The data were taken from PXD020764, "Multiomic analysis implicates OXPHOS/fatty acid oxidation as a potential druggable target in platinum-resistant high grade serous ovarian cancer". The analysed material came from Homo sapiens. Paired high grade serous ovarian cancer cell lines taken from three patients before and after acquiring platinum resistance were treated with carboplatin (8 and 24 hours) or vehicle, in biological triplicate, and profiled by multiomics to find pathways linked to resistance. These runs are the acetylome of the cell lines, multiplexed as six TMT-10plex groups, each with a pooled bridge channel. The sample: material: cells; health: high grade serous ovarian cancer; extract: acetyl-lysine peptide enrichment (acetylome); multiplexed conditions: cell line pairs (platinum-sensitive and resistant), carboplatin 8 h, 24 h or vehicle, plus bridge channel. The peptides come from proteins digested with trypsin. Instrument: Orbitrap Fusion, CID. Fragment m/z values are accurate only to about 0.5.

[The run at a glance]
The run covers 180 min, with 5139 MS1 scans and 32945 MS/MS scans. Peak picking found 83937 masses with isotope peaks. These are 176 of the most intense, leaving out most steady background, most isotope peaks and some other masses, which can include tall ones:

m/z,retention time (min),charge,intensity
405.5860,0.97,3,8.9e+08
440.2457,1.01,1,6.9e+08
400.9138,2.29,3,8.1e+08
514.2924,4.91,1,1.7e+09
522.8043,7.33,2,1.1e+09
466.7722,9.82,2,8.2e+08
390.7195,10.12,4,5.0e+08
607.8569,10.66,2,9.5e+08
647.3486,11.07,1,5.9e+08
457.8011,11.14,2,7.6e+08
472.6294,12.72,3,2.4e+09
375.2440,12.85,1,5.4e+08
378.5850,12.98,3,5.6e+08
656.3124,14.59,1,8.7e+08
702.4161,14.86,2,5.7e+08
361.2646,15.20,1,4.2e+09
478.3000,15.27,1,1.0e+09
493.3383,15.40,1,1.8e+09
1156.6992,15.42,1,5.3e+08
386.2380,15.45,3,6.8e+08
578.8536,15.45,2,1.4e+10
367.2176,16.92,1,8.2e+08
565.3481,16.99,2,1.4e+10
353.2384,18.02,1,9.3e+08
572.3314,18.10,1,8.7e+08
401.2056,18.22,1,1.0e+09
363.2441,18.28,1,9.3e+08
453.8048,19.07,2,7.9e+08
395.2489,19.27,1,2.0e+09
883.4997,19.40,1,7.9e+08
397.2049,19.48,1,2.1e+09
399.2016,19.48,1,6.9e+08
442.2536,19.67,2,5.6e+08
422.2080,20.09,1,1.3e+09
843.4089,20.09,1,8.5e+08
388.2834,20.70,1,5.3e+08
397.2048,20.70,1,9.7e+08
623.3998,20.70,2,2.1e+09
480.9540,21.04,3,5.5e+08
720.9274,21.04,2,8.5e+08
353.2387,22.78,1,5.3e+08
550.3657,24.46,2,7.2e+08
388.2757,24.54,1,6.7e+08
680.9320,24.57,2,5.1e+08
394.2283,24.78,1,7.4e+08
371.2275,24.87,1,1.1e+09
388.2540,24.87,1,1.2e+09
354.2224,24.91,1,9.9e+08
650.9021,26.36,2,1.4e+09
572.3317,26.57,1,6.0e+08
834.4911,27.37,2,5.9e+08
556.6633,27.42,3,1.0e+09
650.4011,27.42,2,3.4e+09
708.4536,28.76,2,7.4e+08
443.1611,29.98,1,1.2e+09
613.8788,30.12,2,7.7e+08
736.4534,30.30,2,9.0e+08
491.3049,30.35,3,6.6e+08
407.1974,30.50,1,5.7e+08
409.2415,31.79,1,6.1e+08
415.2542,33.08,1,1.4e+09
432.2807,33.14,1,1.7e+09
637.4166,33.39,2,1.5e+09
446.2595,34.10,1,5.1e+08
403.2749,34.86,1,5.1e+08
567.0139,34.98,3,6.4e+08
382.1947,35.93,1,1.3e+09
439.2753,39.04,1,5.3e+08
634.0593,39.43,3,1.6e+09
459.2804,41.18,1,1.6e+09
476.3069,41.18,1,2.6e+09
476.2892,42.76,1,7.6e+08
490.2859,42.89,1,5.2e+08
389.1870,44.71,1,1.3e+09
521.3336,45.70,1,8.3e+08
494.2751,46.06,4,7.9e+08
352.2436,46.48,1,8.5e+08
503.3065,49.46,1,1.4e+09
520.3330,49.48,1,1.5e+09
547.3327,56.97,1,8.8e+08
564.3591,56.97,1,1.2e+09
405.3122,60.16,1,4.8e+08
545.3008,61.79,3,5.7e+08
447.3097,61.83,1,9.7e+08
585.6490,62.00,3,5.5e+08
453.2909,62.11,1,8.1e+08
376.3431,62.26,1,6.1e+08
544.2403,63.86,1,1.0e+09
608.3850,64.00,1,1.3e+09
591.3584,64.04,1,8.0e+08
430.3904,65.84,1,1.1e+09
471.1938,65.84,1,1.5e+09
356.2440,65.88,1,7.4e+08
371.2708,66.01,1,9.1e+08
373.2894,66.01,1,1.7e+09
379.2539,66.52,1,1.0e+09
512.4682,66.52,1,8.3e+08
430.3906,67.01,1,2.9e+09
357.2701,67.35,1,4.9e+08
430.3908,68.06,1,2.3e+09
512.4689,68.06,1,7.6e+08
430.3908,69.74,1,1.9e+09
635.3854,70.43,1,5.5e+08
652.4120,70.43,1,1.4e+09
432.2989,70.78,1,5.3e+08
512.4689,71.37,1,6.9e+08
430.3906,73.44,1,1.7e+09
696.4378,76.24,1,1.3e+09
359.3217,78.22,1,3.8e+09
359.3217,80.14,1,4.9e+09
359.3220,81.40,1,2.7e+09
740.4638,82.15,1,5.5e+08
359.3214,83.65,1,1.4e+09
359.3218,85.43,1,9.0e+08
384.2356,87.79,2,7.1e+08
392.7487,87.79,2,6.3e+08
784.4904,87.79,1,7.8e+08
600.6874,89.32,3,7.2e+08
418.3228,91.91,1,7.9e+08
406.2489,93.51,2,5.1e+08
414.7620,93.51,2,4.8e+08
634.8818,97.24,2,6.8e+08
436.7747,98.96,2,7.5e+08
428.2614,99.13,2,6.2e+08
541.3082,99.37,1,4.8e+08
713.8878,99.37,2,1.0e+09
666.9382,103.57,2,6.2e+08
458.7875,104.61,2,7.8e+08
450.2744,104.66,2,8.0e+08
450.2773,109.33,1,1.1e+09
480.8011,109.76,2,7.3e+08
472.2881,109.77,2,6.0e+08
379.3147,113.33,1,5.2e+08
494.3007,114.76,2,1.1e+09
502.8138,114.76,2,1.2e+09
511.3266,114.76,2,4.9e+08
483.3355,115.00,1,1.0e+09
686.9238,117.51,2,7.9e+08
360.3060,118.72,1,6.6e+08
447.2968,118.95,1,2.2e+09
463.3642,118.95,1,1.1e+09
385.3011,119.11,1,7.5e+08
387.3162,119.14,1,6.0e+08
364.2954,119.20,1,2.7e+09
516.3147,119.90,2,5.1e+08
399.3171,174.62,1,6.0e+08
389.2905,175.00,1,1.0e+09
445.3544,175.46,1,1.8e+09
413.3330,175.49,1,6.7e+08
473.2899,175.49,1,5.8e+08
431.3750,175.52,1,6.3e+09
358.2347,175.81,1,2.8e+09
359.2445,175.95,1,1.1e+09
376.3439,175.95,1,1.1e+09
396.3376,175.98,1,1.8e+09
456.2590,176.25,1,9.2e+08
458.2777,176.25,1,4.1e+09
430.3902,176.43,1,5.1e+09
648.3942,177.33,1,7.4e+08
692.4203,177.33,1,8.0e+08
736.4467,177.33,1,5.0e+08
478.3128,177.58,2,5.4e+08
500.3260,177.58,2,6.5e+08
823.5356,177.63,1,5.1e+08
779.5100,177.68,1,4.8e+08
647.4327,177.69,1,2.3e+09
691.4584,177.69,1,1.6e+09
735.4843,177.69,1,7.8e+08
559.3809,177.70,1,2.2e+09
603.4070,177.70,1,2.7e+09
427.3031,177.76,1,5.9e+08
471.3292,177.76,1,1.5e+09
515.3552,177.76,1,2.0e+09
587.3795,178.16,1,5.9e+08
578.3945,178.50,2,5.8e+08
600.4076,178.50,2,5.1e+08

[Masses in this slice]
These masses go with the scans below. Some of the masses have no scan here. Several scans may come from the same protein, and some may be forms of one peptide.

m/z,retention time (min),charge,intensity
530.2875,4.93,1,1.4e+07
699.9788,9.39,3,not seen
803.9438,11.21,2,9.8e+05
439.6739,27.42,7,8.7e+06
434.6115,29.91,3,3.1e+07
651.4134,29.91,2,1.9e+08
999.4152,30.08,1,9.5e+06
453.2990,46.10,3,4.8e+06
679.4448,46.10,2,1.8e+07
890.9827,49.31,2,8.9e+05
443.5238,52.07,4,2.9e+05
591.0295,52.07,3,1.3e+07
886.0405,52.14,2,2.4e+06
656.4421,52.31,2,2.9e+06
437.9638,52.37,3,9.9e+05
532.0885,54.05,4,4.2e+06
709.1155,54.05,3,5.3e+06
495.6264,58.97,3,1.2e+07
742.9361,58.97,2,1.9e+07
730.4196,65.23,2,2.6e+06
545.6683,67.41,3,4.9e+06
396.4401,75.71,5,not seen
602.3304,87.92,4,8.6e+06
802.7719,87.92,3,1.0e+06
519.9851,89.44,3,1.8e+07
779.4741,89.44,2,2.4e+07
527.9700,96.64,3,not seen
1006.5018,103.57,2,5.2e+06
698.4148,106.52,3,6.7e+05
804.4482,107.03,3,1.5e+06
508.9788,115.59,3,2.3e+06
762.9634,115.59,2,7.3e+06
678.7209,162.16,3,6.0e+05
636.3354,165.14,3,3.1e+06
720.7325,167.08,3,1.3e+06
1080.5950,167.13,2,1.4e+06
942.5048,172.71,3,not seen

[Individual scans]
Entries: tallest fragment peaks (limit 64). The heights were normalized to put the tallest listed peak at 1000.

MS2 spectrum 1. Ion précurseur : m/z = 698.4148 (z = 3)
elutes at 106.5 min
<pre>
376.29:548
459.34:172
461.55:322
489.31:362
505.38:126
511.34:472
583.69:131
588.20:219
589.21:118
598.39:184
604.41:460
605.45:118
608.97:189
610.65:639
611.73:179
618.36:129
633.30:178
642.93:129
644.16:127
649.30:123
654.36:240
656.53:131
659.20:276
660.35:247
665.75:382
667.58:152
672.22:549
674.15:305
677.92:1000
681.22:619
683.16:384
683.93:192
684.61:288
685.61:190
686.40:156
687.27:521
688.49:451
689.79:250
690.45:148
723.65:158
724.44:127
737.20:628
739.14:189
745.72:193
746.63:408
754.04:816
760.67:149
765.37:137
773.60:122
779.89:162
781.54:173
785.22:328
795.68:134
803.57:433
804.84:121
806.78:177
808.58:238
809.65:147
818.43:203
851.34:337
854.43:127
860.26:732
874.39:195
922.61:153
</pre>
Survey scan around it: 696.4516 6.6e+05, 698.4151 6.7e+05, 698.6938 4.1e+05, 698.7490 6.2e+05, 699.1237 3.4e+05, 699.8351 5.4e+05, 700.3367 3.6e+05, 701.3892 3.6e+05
Peak annotations:
* 459.34 = y3
* 511.34 = b8^2
* 588.20 = y4
* 598.39 = b4
* 610.65 = b10^2
* 659.20 = y5
* 808.58 = b6
* 809.65 = b6+i
* 874.39 = y7
Proposed peptide: (+229.16)-VLGVPIIVQASQAEK(+42.01)NR
Probability correct: 90%
Source protein: RNA-binding protein 39 (RBM39, Q14498)

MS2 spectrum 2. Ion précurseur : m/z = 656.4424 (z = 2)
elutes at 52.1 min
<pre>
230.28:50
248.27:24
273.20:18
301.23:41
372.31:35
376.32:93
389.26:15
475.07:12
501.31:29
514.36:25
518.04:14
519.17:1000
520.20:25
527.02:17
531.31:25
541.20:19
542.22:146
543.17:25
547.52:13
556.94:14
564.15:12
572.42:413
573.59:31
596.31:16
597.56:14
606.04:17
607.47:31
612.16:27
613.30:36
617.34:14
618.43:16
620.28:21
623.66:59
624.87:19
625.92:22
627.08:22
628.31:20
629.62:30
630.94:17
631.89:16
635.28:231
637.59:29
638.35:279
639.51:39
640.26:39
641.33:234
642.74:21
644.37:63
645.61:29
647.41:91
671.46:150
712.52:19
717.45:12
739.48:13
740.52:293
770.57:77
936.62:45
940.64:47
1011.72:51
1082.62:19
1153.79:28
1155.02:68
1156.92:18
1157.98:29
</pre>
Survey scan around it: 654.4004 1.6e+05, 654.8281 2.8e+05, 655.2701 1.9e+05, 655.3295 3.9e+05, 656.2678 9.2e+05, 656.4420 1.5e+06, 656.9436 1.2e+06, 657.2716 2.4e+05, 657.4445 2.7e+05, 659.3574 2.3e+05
Peak annotations:
* 301.23 = b1
* 372.31 = b2
* 376.32 = y1
* 514.36 = a3
* 542.22 = b3
* 543.17 = b3+i
* 572.42 = y3
* 573.59 = y3+i
* 641.33 = b4
* 647.41 = precursor-H2O^2
* 671.46 = y4
* 740.52 = b5
* 770.57 = y5
* 936.62 = b7
* 940.64 = y6
* 1011.72 = y7
Proposed peptide: (+229.16)-AAK(+42.01)VVPVK(+229.16)
Probability correct: 99%
Source protein: Nucleolin (NCL, P19338)

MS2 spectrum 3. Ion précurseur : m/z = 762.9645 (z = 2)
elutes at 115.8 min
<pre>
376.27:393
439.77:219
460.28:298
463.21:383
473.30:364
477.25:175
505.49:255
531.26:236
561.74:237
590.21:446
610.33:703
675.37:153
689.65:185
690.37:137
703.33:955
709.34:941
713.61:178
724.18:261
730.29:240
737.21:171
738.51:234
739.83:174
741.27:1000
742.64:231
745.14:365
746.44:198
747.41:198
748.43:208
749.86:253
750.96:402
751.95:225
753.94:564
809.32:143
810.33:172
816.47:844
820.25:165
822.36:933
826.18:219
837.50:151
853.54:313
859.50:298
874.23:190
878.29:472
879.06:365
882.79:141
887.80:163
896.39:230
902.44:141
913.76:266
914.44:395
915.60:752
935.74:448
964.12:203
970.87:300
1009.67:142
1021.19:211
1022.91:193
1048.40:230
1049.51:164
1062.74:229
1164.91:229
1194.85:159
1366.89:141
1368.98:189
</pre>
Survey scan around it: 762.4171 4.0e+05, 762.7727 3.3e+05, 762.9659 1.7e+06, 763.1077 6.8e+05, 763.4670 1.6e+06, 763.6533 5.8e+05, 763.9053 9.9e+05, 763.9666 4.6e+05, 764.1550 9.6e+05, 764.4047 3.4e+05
Peak annotations:
* 376.27 = y1
* 463.21 = y2
* 610.33 = y3
* 675.37 = a4
* 703.33 = b4
* 709.34 = y4
* 753.94 = precursor-H2O^2
* 816.47 = b5
* 822.36 = y5
* 915.60 = b6
Proposed peptide: (+229.16)-MAK(+42.01)TLVFSK(+229.16)
Probability correct: 98%
Source protein: Long-chain-fatty-acid--CoA ligase ACSBG2 (ACSBG2, Q5FVE4)

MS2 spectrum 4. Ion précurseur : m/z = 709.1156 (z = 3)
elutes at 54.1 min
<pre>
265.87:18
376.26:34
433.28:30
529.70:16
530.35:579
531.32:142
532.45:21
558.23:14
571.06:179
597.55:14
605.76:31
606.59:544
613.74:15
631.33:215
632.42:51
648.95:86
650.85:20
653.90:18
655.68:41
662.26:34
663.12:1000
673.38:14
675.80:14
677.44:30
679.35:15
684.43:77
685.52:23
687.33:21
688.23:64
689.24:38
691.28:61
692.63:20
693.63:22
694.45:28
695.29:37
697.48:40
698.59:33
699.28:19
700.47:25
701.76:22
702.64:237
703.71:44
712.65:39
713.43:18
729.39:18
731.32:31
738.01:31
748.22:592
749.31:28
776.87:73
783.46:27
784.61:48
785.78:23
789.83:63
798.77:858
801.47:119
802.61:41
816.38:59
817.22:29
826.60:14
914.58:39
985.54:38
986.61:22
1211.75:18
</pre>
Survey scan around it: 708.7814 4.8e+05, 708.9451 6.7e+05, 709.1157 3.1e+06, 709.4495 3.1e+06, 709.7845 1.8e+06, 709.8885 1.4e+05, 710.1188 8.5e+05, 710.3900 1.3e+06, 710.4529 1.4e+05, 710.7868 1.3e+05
Peak annotations:
* 376.26 = y1
* 433.28 = y2
* 530.35 = y3
* 531.32 = y3+i
* 571.06 = b7^2
* 606.59 = b8^2
* 631.33 = y4
* 632.42 = y4+i
* 663.12 = b9^2
* 684.43 = y5-H2O
* 685.52 = y5-H2O+i
* 712.65 = b10^2
* 748.22 = b11^2
* 783.46 = y6-H2O
* 798.77 = b12^2
* 801.47 = y6
* 802.61 = y6+i
* 816.38 = b4
* 817.22 = b4+i
* 914.58 = y7
* 985.54 = y8
* 986.61 = y8+i
* 1211.75 = b8
Proposed peptide: (+229.16)-K(+229.16)GATPGK(+42.01)ALVATPGK(+229.16)
Probability correct: 99%
Source protein: Nucleolin (NCL, P19338)

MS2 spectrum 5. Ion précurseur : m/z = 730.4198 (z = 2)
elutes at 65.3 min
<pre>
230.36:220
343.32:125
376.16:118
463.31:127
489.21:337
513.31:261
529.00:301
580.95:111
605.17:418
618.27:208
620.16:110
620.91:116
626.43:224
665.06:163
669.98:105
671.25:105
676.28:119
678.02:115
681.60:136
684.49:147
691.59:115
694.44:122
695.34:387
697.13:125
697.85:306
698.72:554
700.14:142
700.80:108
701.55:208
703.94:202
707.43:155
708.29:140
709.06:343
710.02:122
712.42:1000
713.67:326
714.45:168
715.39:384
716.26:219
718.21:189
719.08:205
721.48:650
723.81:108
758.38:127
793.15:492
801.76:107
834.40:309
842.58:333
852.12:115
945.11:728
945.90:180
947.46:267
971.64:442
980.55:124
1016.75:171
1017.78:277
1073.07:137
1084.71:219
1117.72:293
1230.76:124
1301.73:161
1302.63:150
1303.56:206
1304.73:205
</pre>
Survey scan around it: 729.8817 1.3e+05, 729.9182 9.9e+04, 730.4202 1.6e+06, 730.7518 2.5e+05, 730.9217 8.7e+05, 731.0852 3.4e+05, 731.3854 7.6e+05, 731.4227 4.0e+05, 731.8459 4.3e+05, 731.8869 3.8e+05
Peak annotations:
* 343.32 = b1
* 376.16 = y4
* 489.21 = y5
* 513.31 = b2
* 618.27 = y6
* 626.43 = b3
* 713.67 = b4
* 721.48 = precursor-H2O^2
* 834.40 = y8
* 842.58 = b5
* 947.46 = y9
* 971.64 = b6
* 1084.71 = b7
* 1117.72 = y10
Proposed peptide: (+229.16)-LK(+42.01)LSEELSGGR
Probability correct: 99%
Source protein: Actin-related protein 3 (ACTR3, P61158)

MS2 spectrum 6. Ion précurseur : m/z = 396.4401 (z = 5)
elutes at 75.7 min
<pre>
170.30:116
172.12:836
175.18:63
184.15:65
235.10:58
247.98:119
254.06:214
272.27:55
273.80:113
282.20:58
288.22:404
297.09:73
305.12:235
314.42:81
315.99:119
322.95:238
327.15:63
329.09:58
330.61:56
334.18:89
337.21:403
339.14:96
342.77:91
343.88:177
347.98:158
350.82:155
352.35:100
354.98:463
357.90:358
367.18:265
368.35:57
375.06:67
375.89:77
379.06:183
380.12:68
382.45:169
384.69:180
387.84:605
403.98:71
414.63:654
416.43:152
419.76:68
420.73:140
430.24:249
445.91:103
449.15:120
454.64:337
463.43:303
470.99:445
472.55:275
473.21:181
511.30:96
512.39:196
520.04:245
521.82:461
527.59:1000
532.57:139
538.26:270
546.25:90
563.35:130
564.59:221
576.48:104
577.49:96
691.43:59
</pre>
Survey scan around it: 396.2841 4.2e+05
Peak annotations:
* 175.18 = y1
* 184.15 = b1^2
* 282.20 = y4^2
* 288.22 = y2
* 339.14 = a1
* 357.90 = b4^2
* 367.18 = b1
* 368.35 = b1+i
* 414.63 = y7^2 or b5^2
* 416.43 = y3
* 463.43 = y8^2
* 470.99 = b6^2
* 520.04 = y9^2
* 521.82 = b12^3
* 527.59 = b7^2
* 563.35 = y4
* 691.43 = y6
Proposed peptide: (+229.16)-HPLHLLIPHGAFQIR
Probability correct: 99%
Source protein: RNA ligase 1 (RLIG1, Q8N999)

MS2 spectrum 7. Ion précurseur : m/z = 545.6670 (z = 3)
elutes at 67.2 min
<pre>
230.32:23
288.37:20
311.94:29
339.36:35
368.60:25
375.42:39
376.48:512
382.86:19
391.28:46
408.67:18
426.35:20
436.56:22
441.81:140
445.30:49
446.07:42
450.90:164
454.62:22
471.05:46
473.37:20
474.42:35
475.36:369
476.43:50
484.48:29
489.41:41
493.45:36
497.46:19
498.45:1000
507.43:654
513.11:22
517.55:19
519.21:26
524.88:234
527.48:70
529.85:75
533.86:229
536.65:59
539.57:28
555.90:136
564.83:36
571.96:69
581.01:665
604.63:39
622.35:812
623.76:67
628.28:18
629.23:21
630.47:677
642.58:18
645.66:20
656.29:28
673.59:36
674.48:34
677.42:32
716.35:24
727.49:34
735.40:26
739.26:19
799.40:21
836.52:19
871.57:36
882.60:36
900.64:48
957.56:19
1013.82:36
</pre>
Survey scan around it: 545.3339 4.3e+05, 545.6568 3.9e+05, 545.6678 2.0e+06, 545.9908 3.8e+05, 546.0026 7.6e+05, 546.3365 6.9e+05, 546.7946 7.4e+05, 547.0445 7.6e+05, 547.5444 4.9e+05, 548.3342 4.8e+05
Peak annotations:
* 376.48 = y1
* 441.81 = b6-H2O^2
* 445.30 = b2
* 450.90 = b6^2
* 475.36 = y2
* 476.43 = y2+i
* 498.45 = b7-H2O^2
* 507.43 = b7^2
* 581.01 = b8^2
* 622.35 = y3
* 629.23 = b4
* 630.47 = b9^2
* 735.40 = y4
* 799.40 = b5
* 836.52 = y5
* 900.64 = b6
Proposed peptide: (+229.16)-SQPSK(+42.01)TLFVK(+229.16)
Probability correct: 98%
Source protein: Nucleolin (NCL, P19338)

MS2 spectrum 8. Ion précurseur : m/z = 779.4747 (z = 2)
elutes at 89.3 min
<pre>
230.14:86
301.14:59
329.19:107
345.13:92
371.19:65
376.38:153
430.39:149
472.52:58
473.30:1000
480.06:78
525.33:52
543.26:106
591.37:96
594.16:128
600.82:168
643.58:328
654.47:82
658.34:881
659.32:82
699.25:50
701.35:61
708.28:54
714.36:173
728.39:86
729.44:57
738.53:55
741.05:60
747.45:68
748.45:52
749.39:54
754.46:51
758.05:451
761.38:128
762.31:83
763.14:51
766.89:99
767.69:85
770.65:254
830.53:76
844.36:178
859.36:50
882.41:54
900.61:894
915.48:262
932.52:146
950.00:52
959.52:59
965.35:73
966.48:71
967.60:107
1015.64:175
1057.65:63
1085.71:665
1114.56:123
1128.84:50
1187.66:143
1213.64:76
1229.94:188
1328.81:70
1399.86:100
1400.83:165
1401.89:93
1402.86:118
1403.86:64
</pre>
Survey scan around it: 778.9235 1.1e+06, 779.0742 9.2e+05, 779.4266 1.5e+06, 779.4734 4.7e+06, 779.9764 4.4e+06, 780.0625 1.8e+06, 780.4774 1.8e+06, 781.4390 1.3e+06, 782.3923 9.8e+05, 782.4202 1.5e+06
Peak annotations:
* 301.14 = a1
* 329.19 = b1
* 376.38 = y1
* 430.39 = b2
* 473.30 = y2
* 525.33 = b3-H2O
* 543.26 = b3
* 643.58 = y3
* 658.34 = b4
* 659.32 = b4+i
* 714.36 = y4
* 770.65 = precursor-H2O^2
* 844.36 = b5
* 900.61 = y5
* 915.48 = b6
* 1015.64 = y6
* 1057.65 = a7
* 1085.71 = b7
* 1128.84 = y7
* 1229.94 = y8
Proposed peptide: (+229.16)-VTLDWAK(+42.01)PK(+229.16)
Probability correct: 99%
Source protein: Nucleolin (NCL, P19338)

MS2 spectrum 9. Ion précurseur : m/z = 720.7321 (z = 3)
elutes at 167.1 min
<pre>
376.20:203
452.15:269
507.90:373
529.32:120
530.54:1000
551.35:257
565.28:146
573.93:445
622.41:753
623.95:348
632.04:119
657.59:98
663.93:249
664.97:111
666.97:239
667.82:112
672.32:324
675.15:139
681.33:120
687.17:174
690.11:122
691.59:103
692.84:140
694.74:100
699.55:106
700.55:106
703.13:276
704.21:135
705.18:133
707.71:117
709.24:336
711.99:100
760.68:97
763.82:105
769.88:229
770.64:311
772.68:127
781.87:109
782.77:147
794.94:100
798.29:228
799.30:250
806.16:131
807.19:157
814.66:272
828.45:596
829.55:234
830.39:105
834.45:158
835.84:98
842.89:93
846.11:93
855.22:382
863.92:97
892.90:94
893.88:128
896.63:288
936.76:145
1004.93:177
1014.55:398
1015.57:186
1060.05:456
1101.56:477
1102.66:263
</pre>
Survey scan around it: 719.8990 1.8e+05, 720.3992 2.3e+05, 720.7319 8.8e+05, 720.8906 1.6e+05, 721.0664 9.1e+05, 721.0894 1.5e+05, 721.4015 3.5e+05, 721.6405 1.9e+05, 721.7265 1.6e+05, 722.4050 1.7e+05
Peak annotations:
* 452.15 = y3
* 507.90 = b6^2
* 529.32 = b3
* 530.54 = y9^2
* 565.28 = y4
* 573.93 = y10^2
* 622.41 = y5
* 663.93 = b9^2
* 666.97 = y11^2
* 769.88 = b11^2
* 828.45 = b5
* 829.55 = b5+i
* 834.45 = y7
* 846.11 = b13-H2O^2
* 855.22 = b13^2
* 936.76 = b14^2
* 1014.55 = b6
* 1015.57 = b6+i
* 1101.56 = b7
* 1102.66 = b7+i
Proposed peptide: (+229.16)-GLEWLWSPQIVGLYNR
Probability correct: 99%
Source protein: Plakophilin-3 (PKP3, Q9Y446)

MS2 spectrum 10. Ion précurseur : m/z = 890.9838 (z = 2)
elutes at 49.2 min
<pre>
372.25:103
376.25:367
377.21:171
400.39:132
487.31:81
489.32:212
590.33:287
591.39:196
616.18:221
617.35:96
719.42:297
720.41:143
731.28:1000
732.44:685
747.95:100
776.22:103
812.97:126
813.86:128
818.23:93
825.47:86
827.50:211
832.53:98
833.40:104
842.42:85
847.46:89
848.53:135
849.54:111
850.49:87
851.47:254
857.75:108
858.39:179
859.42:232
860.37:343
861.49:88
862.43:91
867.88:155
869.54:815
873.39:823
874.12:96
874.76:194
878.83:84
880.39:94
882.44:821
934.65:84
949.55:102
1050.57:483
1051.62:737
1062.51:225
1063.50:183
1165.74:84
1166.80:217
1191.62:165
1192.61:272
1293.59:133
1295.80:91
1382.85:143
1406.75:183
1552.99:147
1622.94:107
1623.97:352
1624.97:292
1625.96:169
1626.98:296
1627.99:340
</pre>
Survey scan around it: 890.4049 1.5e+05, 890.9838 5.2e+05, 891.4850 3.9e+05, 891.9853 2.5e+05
Peak annotations:
* 372.25 = a2
* 376.25 = y1
* 400.39 = b2
* 487.31 = b3
* 489.32 = y2
* 590.33 = y3
* 616.18 = b4
* 617.35 = b4+i
* 719.42 = y4
* 720.41 = y4+i
* 731.28 = b5
* 747.95 = y11^2
* 832.53 = b6
* 848.53 = y5
* 882.44 = precursor-H2O^2
* 949.55 = y6
* 1050.57 = y7
* 1062.51 = b8
* 1063.50 = b8+i
* 1191.62 = b9
Proposed peptide: (+229.16)-GLSEDTTEETLK(+229.16)
Probability correct: 99%
Source protein: Nucleolin (NCL, P19338)

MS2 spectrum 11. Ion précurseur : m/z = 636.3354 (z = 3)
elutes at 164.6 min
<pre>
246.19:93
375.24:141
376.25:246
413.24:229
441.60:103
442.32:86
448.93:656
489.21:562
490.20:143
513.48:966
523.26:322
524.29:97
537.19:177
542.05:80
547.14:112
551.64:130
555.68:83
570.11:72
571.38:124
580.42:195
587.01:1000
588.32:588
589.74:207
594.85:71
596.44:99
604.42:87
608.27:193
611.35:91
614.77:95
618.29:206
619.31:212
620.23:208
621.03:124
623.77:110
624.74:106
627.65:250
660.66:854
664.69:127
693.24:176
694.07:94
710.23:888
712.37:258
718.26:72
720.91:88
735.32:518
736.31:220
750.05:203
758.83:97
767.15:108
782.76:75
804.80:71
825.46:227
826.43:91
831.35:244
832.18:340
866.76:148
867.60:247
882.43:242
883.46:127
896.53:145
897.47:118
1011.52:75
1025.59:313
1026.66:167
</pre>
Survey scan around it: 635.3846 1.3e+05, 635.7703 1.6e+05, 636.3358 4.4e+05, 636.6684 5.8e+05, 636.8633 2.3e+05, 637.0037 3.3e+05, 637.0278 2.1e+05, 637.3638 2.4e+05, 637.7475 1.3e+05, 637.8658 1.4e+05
Peak annotations:
* 246.19 = y2
* 375.24 = y3
* 448.93 = b6^2
* 489.21 = y4
* 490.20 = y4+i
* 513.48 = b7^2
* 542.05 = y9^2
* 587.01 = b8^2
* 588.32 = y5
* 660.66 = b9^2
* 710.23 = b10^2
* 712.37 = b4
* 718.26 = y6-NH3
* 735.32 = y6
* 736.31 = y6+i
* 767.15 = b11^2
* 825.46 = b5
* 826.43 = b5+i
* 831.35 = b12^2
* 882.43 = y7
* 883.46 = y7+i
* 896.53 = b6
* 1011.52 = y8
* 1025.59 = b7
* 1026.66 = b7+i
Proposed peptide: (+229.16)-TAFYLAEFFVNEAR
Probability correct: 99%
Source protein: Gamma-glutamyl hydrolase (GGH, Q92820)

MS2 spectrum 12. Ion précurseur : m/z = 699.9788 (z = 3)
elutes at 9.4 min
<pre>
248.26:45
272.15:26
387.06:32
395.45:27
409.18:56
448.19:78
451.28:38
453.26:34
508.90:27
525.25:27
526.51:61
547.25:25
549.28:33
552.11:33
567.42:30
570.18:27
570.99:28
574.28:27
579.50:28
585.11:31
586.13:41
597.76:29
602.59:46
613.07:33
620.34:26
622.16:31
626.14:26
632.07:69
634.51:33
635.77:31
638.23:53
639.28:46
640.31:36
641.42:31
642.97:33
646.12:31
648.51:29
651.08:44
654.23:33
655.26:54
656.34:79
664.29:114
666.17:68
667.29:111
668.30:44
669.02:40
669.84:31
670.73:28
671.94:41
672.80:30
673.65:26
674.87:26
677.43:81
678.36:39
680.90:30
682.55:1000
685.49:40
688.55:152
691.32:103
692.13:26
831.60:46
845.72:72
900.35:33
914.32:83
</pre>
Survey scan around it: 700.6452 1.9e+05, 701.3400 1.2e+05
Peak annotations:
* 272.15 = y2
* 409.18 = y3
* 914.32 = b13^2
Proposed peptide: (+229.16)-HYNGEAYEDDEHHPR
Probability correct: 90%
Source protein: DnaJ homolog subfamily A member 1 (DNAJA1, P31689)

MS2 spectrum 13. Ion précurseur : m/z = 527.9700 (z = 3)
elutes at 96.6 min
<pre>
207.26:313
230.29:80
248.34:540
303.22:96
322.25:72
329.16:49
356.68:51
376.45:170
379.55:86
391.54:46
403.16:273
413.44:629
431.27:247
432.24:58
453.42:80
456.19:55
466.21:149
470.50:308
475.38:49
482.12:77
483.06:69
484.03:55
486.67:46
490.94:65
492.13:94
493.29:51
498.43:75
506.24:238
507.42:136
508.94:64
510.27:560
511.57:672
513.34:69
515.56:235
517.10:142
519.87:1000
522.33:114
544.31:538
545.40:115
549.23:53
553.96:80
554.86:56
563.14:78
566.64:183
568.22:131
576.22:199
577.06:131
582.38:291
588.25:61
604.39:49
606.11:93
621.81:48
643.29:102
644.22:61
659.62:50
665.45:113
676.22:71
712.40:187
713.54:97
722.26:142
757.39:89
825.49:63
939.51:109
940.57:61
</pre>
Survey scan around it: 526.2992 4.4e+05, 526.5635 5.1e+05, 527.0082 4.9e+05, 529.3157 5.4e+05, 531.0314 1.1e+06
Peak annotations:
* 303.22 = y2
* 322.25 = y5^2
* 379.55 = y6^2
* 413.44 = b5^2
* 431.27 = y3
* 432.24 = y3+i
* 470.50 = b6^2
* 519.87 = b7^2
* 522.33 = precursor-H2O^3
* 544.31 = y4
* 545.40 = y4+i
* 549.23 = b3
* 576.22 = b8^2
* 643.29 = y5
* 712.40 = b4
* 713.54 = b4+i
* 757.39 = y6
* 825.49 = b5
* 939.51 = b6
* 940.57 = b6+i
Proposed peptide: (+229.16)-ATFYLNVLQQR
Probability correct: 99%
Source protein: Coatomer subunit gamma-2 (COPG2, Q9UBF2)

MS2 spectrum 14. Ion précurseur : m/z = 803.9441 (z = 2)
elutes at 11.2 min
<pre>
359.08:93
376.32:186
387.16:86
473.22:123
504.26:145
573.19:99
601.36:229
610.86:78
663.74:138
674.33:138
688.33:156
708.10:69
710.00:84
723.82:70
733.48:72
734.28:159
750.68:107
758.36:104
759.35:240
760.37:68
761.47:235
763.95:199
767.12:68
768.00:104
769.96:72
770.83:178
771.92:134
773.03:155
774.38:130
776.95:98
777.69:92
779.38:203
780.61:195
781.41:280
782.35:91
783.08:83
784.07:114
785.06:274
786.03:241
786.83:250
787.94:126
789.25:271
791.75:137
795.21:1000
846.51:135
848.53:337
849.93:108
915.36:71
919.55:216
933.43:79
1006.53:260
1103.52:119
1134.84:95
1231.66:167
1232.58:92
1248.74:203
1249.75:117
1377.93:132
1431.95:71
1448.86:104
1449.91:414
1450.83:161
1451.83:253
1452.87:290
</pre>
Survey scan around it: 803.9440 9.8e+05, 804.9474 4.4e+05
Peak annotations:
* 359.08 = b1
* 376.32 = y1
* 473.22 = b2
* 504.26 = y2
* 601.36 = b3
* 674.33 = y3
* 688.33 = b4
* 759.35 = b5
* 760.37 = b5+i
* 761.47 = y4
* 795.21 = precursor-H2O^2
* 846.51 = b6
* 848.53 = y5
* 915.36 = b7-H2O
* 919.55 = y6
* 933.43 = b7
* 1006.53 = y7
* 1103.52 = b8
* 1231.66 = b9
* 1232.58 = b9+i
* 1248.74 = y9
* 1249.75 = y9+i
Proposed peptide: (+229.16)-ENQSASSK(+42.01)QK(+229.16)
Probability correct: 99%
Source protein: MBT domain-containing protein 1 (MBTD1, Q05BQ5)

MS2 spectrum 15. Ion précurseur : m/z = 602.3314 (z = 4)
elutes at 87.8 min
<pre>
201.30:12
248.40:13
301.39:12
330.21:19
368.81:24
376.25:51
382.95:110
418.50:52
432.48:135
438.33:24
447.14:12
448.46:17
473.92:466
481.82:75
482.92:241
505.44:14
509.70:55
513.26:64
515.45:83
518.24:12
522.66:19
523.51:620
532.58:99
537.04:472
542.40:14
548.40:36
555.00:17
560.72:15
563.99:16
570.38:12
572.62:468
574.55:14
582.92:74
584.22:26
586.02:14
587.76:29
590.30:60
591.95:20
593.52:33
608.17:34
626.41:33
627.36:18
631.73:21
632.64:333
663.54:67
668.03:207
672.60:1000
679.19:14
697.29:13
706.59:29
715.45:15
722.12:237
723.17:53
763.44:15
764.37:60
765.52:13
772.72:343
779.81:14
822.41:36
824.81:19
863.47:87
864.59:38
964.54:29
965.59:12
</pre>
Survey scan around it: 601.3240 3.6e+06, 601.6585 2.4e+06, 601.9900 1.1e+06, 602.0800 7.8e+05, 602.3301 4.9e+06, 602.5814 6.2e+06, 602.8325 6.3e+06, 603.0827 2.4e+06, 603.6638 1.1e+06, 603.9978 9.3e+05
Peak annotations:
* 376.25 = y1
* 382.95 = b4^2
* 432.48 = b5^2
* 438.33 = b2
* 482.92 = b6^2
* 513.26 = y2
* 515.45 = y11^3
* 532.58 = b7^2
* 537.04 = y6^2
* 572.62 = y7^2
* 587.76 = b8-H2O^2
* 626.41 = y3
* 627.36 = y3+i
* 632.64 = b9^2
* 668.03 = b10^2
* 672.60 = y9^2
* 722.12 = y10^2
* 764.37 = b4
* 765.52 = b4+i
* 772.72 = y11^2
* 863.47 = b5
* 864.59 = b5+i
* 964.54 = b6
* 965.59 = b6+i
Proposed peptide: (+229.16)-HAYYVTVEAAPYWLHK(+229.16)
Probability correct: 99%
Source protein: Neural cell adhesion molecule L1 (L1CAM, P32004)

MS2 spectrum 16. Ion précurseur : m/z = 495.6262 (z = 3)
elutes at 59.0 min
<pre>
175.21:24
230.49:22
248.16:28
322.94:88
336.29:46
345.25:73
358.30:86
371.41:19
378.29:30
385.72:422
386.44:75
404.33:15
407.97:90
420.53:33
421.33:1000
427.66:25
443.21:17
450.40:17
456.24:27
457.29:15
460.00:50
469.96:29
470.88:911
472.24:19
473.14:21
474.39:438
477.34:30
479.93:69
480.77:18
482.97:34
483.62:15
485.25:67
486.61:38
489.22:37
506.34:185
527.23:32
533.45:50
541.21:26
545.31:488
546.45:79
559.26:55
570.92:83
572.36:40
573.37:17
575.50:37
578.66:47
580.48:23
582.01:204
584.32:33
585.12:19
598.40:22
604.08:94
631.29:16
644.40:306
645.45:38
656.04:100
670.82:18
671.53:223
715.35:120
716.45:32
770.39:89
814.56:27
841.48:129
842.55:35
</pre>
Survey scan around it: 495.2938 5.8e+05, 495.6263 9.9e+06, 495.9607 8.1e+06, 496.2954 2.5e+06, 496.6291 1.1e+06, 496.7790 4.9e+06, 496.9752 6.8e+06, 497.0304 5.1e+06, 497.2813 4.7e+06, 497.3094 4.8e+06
Peak annotations:
* 175.21 = y1
* 322.94 = y5^2 or y9-H2O^3
* 345.25 = y2
* 358.30 = y6^2
* 385.72 = b6^2
* 407.97 = y7^2
* 421.33 = b7^2
* 456.24 = y3-H2O
* 470.88 = b8^2
* 474.39 = y3
* 506.34 = b9^2
* 545.31 = y4
* 546.45 = y4+i
* 570.92 = b10^2
* 572.36 = b4
* 573.37 = b4+i
* 644.40 = y5
* 645.45 = y5+i
* 656.04 = b11^2
* 671.53 = b5
* 715.35 = y6
* 716.45 = y6+i
* 770.39 = b6
* 814.56 = y7
* 841.48 = b7
* 842.55 = b7+i
Proposed peptide: (+229.16)-AEAAVVAVAEK(+42.01)R
Probability correct: 99%
Source protein: Selenoprotein H (SELENOH, Q8IZQ5)

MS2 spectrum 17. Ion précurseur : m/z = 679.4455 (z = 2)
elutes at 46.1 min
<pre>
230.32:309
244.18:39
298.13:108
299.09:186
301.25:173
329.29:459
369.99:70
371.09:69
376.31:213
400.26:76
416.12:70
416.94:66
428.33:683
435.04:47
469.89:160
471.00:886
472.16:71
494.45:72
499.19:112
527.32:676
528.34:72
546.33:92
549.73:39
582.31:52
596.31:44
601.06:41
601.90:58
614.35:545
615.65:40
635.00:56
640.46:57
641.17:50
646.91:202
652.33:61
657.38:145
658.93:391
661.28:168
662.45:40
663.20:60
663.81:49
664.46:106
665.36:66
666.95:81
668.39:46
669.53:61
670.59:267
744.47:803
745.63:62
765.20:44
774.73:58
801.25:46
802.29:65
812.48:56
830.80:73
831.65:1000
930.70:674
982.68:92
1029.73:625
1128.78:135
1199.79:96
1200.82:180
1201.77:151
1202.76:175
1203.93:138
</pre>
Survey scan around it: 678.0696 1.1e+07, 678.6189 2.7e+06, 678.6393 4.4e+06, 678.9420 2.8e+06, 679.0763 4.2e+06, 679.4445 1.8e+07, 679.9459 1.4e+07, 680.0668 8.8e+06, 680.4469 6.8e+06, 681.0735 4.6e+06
Peak annotations:
* 301.25 = a1
* 329.29 = b1
* 376.31 = y1
* 400.26 = a2
* 428.33 = b2
* 527.32 = b3
* 546.33 = y2
* 614.35 = b4
* 670.59 = precursor-H2O^2
* 744.47 = y4
* 745.63 = y4+i
* 812.48 = b6
* 831.65 = y5
* 930.70 = y6
* 982.68 = b7
* 1029.73 = y7
Proposed peptide: (+229.16)-VVVSPTK(+42.01)K(+229.16)
Probability correct: 99%
Source protein: Nucleolin (NCL, P19338)

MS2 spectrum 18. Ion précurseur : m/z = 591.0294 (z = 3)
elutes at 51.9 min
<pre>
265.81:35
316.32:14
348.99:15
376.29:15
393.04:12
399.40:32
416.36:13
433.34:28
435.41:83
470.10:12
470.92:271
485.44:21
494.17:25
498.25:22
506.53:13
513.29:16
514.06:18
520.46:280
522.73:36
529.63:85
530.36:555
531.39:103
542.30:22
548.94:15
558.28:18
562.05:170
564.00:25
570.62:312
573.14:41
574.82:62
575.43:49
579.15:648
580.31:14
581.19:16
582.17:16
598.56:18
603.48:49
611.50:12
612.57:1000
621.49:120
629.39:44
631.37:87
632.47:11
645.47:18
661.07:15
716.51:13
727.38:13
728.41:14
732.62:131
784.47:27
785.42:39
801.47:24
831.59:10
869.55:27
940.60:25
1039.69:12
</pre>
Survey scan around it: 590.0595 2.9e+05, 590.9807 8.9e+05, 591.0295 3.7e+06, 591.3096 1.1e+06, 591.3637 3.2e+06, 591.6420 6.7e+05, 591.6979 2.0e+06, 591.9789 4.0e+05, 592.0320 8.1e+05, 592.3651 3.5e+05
Peak annotations:
* 265.81 = y3^2
* 433.34 = y2
* 435.41 = b6^2
* 470.92 = b7^2
* 520.46 = b8^2
* 530.36 = y3
* 562.05 = b9-H2O^2
* 570.62 = b9^2
* 612.57 = b10-H2O^2 or y10-NH3^2
* 631.37 = y4
* 632.47 = y4+i
* 732.62 = y5
* 831.59 = y6
* 869.55 = b6
* 940.60 = b7
* 1039.69 = b8
Proposed peptide: (+229.16)-TVTPAK(+42.01)AVTTPGK(+229.16)
Probability correct: 99%
Source protein: Nucleolin (NCL, P19338)

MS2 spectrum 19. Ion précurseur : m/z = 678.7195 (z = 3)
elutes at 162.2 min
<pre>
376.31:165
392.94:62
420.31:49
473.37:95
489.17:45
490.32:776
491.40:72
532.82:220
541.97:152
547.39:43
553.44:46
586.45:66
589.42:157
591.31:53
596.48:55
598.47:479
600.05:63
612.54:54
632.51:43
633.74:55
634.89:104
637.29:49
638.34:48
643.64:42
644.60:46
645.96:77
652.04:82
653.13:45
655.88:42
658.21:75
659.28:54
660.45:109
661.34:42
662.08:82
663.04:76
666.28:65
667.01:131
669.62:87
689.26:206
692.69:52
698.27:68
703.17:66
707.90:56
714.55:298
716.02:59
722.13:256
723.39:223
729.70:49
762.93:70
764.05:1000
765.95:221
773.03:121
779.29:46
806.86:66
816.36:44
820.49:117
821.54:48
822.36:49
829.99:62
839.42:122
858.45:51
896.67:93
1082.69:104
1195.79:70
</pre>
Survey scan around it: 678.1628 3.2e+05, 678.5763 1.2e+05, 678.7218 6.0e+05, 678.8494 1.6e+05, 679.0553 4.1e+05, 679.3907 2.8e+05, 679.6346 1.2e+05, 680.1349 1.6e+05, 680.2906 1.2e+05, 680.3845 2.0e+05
Peak annotations:
* 376.31 = y1
* 420.31 = y5^2
* 473.37 = y2-NH3 or b2-NH3
* 490.32 = y2 or b2
* 532.82 = b7-H2O^2
* 541.97 = b7^2
* 589.42 = y3
* 591.31 = b3
* 598.47 = b8^2
* 714.55 = b10-H2O^2
* 723.39 = b10^2
* 764.05 = b11-H2O^2 or y11-H2O^2
* 773.03 = y11^2 or b11^2
* 829.99 = b12^2
* 839.42 = y5
* 896.67 = b6
* 1082.69 = b7
* 1195.79 = b8
Proposed peptide: (+229.16)-IFTFGTWIYSVNK(+229.16)
Probability correct: 99%
Source protein: E3 ubiquitin-protein ligase XIAP (XIAP, P98170)

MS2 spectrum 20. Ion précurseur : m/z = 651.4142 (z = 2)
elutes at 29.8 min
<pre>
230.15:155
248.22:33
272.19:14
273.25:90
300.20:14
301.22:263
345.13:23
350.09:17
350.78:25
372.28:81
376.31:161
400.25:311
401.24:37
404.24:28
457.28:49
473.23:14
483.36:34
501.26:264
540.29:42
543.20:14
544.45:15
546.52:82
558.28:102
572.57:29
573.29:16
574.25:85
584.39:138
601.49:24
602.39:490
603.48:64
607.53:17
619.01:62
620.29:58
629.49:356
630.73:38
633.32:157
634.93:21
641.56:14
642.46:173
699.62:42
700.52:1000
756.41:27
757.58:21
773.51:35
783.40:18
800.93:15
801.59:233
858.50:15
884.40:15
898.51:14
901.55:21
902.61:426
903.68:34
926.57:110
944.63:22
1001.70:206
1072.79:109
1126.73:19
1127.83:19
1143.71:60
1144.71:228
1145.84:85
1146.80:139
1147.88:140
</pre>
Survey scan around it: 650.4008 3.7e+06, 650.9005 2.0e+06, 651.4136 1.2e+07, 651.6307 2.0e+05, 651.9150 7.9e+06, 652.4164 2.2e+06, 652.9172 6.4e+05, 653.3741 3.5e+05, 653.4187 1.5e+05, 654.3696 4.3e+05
Peak annotations:
* 273.25 = a1
* 301.22 = b1
* 350.78 = y4^2
* 372.28 = a2
* 376.31 = y1
* 400.25 = b2
* 483.36 = b3-H2O
* 501.26 = b3
* 546.52 = y2
* 584.39 = b4-H2O
* 602.39 = b4
* 603.48 = y3
* 642.46 = precursor-H2O^2
* 699.62 = b5
* 700.52 = y4
* 756.41 = b6
* 801.59 = y5
* 902.61 = y6
* 903.68 = y6+i
* 926.57 = b7
* 1001.70 = y7
Proposed peptide: (+229.16)-AVTTPGK(+42.01)K(+229.16)
Probability correct: 99%
Source protein: Nucleolin (NCL, P19338)

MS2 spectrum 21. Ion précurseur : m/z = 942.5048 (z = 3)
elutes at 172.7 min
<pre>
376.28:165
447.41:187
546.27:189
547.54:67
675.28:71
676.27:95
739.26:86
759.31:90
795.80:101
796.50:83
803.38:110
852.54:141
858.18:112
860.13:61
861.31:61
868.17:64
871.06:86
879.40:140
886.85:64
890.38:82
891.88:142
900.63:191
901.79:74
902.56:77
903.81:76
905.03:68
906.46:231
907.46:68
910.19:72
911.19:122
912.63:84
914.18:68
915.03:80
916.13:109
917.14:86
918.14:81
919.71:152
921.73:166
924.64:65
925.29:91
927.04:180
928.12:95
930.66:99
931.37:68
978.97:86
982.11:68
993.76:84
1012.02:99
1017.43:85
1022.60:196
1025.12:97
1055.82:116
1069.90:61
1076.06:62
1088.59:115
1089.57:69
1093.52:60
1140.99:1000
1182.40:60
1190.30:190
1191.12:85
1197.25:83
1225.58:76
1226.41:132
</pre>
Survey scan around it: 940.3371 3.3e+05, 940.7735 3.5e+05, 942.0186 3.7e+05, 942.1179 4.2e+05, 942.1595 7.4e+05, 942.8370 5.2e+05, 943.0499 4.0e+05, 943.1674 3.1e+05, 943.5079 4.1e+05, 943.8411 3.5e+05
Peak annotations:
* 376.28 = y1
* 447.41 = y2
* 546.27 = y3
* 676.27 = b3
* 739.26 = b10^2 or y11^2
* 759.31 = y5
* 795.80 = b11^2
* 852.54 = b12^2
* 902.56 = b5
* 906.46 = y6
* 907.46 = y6+i
* 927.04 = y14^2
* 993.76 = y7
* 1025.12 = b15-H2O^2
* 1088.59 = b7
* 1089.57 = b7+i
* 1140.99 = b17^2
* 1190.30 = b18^2
Proposed peptide: (+229.16)-EK(+42.01)FPEADPYEIIESFNVVAK(+229.16)
Probability correct: 99%
Source protein: Polyribonucleotide nucleotidyltransferase 1, mitochondrial (PNPT1, Q8TCS8)

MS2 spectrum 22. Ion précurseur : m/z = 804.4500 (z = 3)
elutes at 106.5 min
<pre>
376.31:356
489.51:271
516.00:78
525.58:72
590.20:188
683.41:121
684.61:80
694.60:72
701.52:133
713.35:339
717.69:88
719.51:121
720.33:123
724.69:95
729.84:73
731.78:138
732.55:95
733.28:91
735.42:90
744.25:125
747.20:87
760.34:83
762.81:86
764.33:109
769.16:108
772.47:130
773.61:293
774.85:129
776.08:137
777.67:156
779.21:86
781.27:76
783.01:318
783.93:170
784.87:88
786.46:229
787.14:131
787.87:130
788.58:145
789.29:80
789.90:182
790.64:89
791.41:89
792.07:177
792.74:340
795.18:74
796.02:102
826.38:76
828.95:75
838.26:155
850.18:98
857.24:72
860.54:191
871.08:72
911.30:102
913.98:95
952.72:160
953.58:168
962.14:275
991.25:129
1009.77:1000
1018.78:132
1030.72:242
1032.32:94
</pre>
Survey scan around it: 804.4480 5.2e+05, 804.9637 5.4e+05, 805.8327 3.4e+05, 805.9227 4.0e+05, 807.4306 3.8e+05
Relative to scan 10, this peptide measures about 630.38 Da heavier. Shared peaks include that scan's y1, y2 and y4. Shifted by that mass: that scan's b2 to 1030.72 (b7 here).
Peak annotations:
* 376.31 = y1
* 489.51 = y2
* 516.00 = b7^2
* 694.60 = y16^3
* 719.51 = y4
* 773.61 = b12-H2O^2
* 860.54 = b5
* 911.30 = y14^2 or b14^2
* 962.14 = b15^2
* 1009.77 = b16-H2O^2
* 1018.78 = b16^2
* 1030.72 = b7
Proposed peptide: (+229.16)-TLFVK(+42.01)GLSEDTTEETLK(+229.16)
Probability correct: 99%
Source protein: Nucleolin (NCL, P19338)

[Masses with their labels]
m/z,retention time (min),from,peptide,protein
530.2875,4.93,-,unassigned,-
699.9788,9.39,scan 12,(+229.16)-HYNGEAYEDDEHHPR,DNAJA1
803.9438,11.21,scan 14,(+229.16)-ENQSASSK(+42.01)QK(+229.16),MBTD1
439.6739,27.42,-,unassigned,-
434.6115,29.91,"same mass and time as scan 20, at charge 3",(+229.16)-AVTTPGK(+42.01)K(+229.16),NCL
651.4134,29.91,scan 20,(+229.16)-AVTTPGK(+42.01)K(+229.16),NCL
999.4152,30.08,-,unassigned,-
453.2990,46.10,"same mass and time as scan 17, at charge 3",(+229.16)-VVVSPTK(+42.01)K(+229.16),NCL
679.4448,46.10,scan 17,(+229.16)-VVVSPTK(+42.01)K(+229.16),NCL
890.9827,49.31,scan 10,(+229.16)-GLSEDTTEETLK(+229.16),NCL
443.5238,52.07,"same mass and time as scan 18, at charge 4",(+229.16)-TVTPAK(+42.01)AVTTPGK(+229.16),NCL
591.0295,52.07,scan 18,(+229.16)-TVTPAK(+42.01)AVTTPGK(+229.16),NCL
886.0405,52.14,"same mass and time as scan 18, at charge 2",(+229.16)-TVTPAK(+42.01)AVTTPGK(+229.16),NCL
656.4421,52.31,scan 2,(+229.16)-AAK(+42.01)VVPVK(+229.16),NCL
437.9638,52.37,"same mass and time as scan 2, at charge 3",(+229.16)-AAK(+42.01)VVPVK(+229.16),NCL
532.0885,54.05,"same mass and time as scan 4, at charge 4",(+229.16)-K(+229.16)GATPGK(+42.01)ALVATPGK(+229.16),NCL
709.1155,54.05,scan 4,(+229.16)-K(+229.16)GATPGK(+42.01)ALVATPGK(+229.16),NCL
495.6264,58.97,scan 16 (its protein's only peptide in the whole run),(+229.16)-AEAAVVAVAEK(+42.01)R,SELENOH (rests on one peptide)
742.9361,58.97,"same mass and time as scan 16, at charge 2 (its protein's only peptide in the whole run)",(+229.16)-AEAAVVAVAEK(+42.01)R,SELENOH (rests on one peptide)
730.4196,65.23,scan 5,(+229.16)-LK(+42.01)LSEELSGGR,ACTR3
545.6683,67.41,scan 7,(+229.16)-SQPSK(+42.01)TLFVK(+229.16),NCL
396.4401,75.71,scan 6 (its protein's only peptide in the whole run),(+229.16)-HPLHLLIPHGAFQIR,RLIG1 (rests on one peptide)
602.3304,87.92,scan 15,(+229.16)-HAYYVTVEAAPYWLHK(+229.16),L1CAM
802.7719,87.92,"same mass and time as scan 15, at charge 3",(+229.16)-HAYYVTVEAAPYWLHK(+229.16),L1CAM
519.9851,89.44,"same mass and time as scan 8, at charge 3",(+229.16)-VTLDWAK(+42.01)PK(+229.16),NCL
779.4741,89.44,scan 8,(+229.16)-VTLDWAK(+42.01)PK(+229.16),NCL
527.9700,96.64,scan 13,(+229.16)-ATFYLNVLQQR,COPG2
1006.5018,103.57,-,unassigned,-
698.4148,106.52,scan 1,(+229.16)-VLGVPIIVQASQAEK(+42.01)NR,RBM39
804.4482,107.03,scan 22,(+229.16)-TLFVK(+42.01)GLSEDTTEETLK(+229.16),NCL
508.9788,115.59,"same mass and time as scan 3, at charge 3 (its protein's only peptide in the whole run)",(+229.16)-MAK(+42.01)TLVFSK(+229.16),ACSBG2 (rests on one peptide)
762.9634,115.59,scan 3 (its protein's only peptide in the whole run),(+229.16)-MAK(+42.01)TLVFSK(+229.16),ACSBG2 (rests on one peptide)
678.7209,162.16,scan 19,(+229.16)-IFTFGTWIYSVNK(+229.16),XIAP
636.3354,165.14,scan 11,(+229.16)-TAFYLAEFFVNEAR,GGH
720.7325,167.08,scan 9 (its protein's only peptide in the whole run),(+229.16)-GLEWLWSPQIVGLYNR,PKP3 (rests on one peptide)
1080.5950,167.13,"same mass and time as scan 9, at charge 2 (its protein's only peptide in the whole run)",(+229.16)-GLEWLWSPQIVGLYNR,PKP3 (rests on one peptide)
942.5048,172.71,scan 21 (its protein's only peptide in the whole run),(+229.16)-EK(+42.01)FPEADPYEIIESFNVVAK(+229.16),PNPT1 (rests on one peptide)

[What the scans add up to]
- Scans 2, 4, 7, 8, 10, 17, 18, 20 and 22: 9 peptides of Nucleolin (NCL, P19338). These scans cover residues 64-71, 97-124, 221-228, 568-589 and 640-648 of its 710 residues.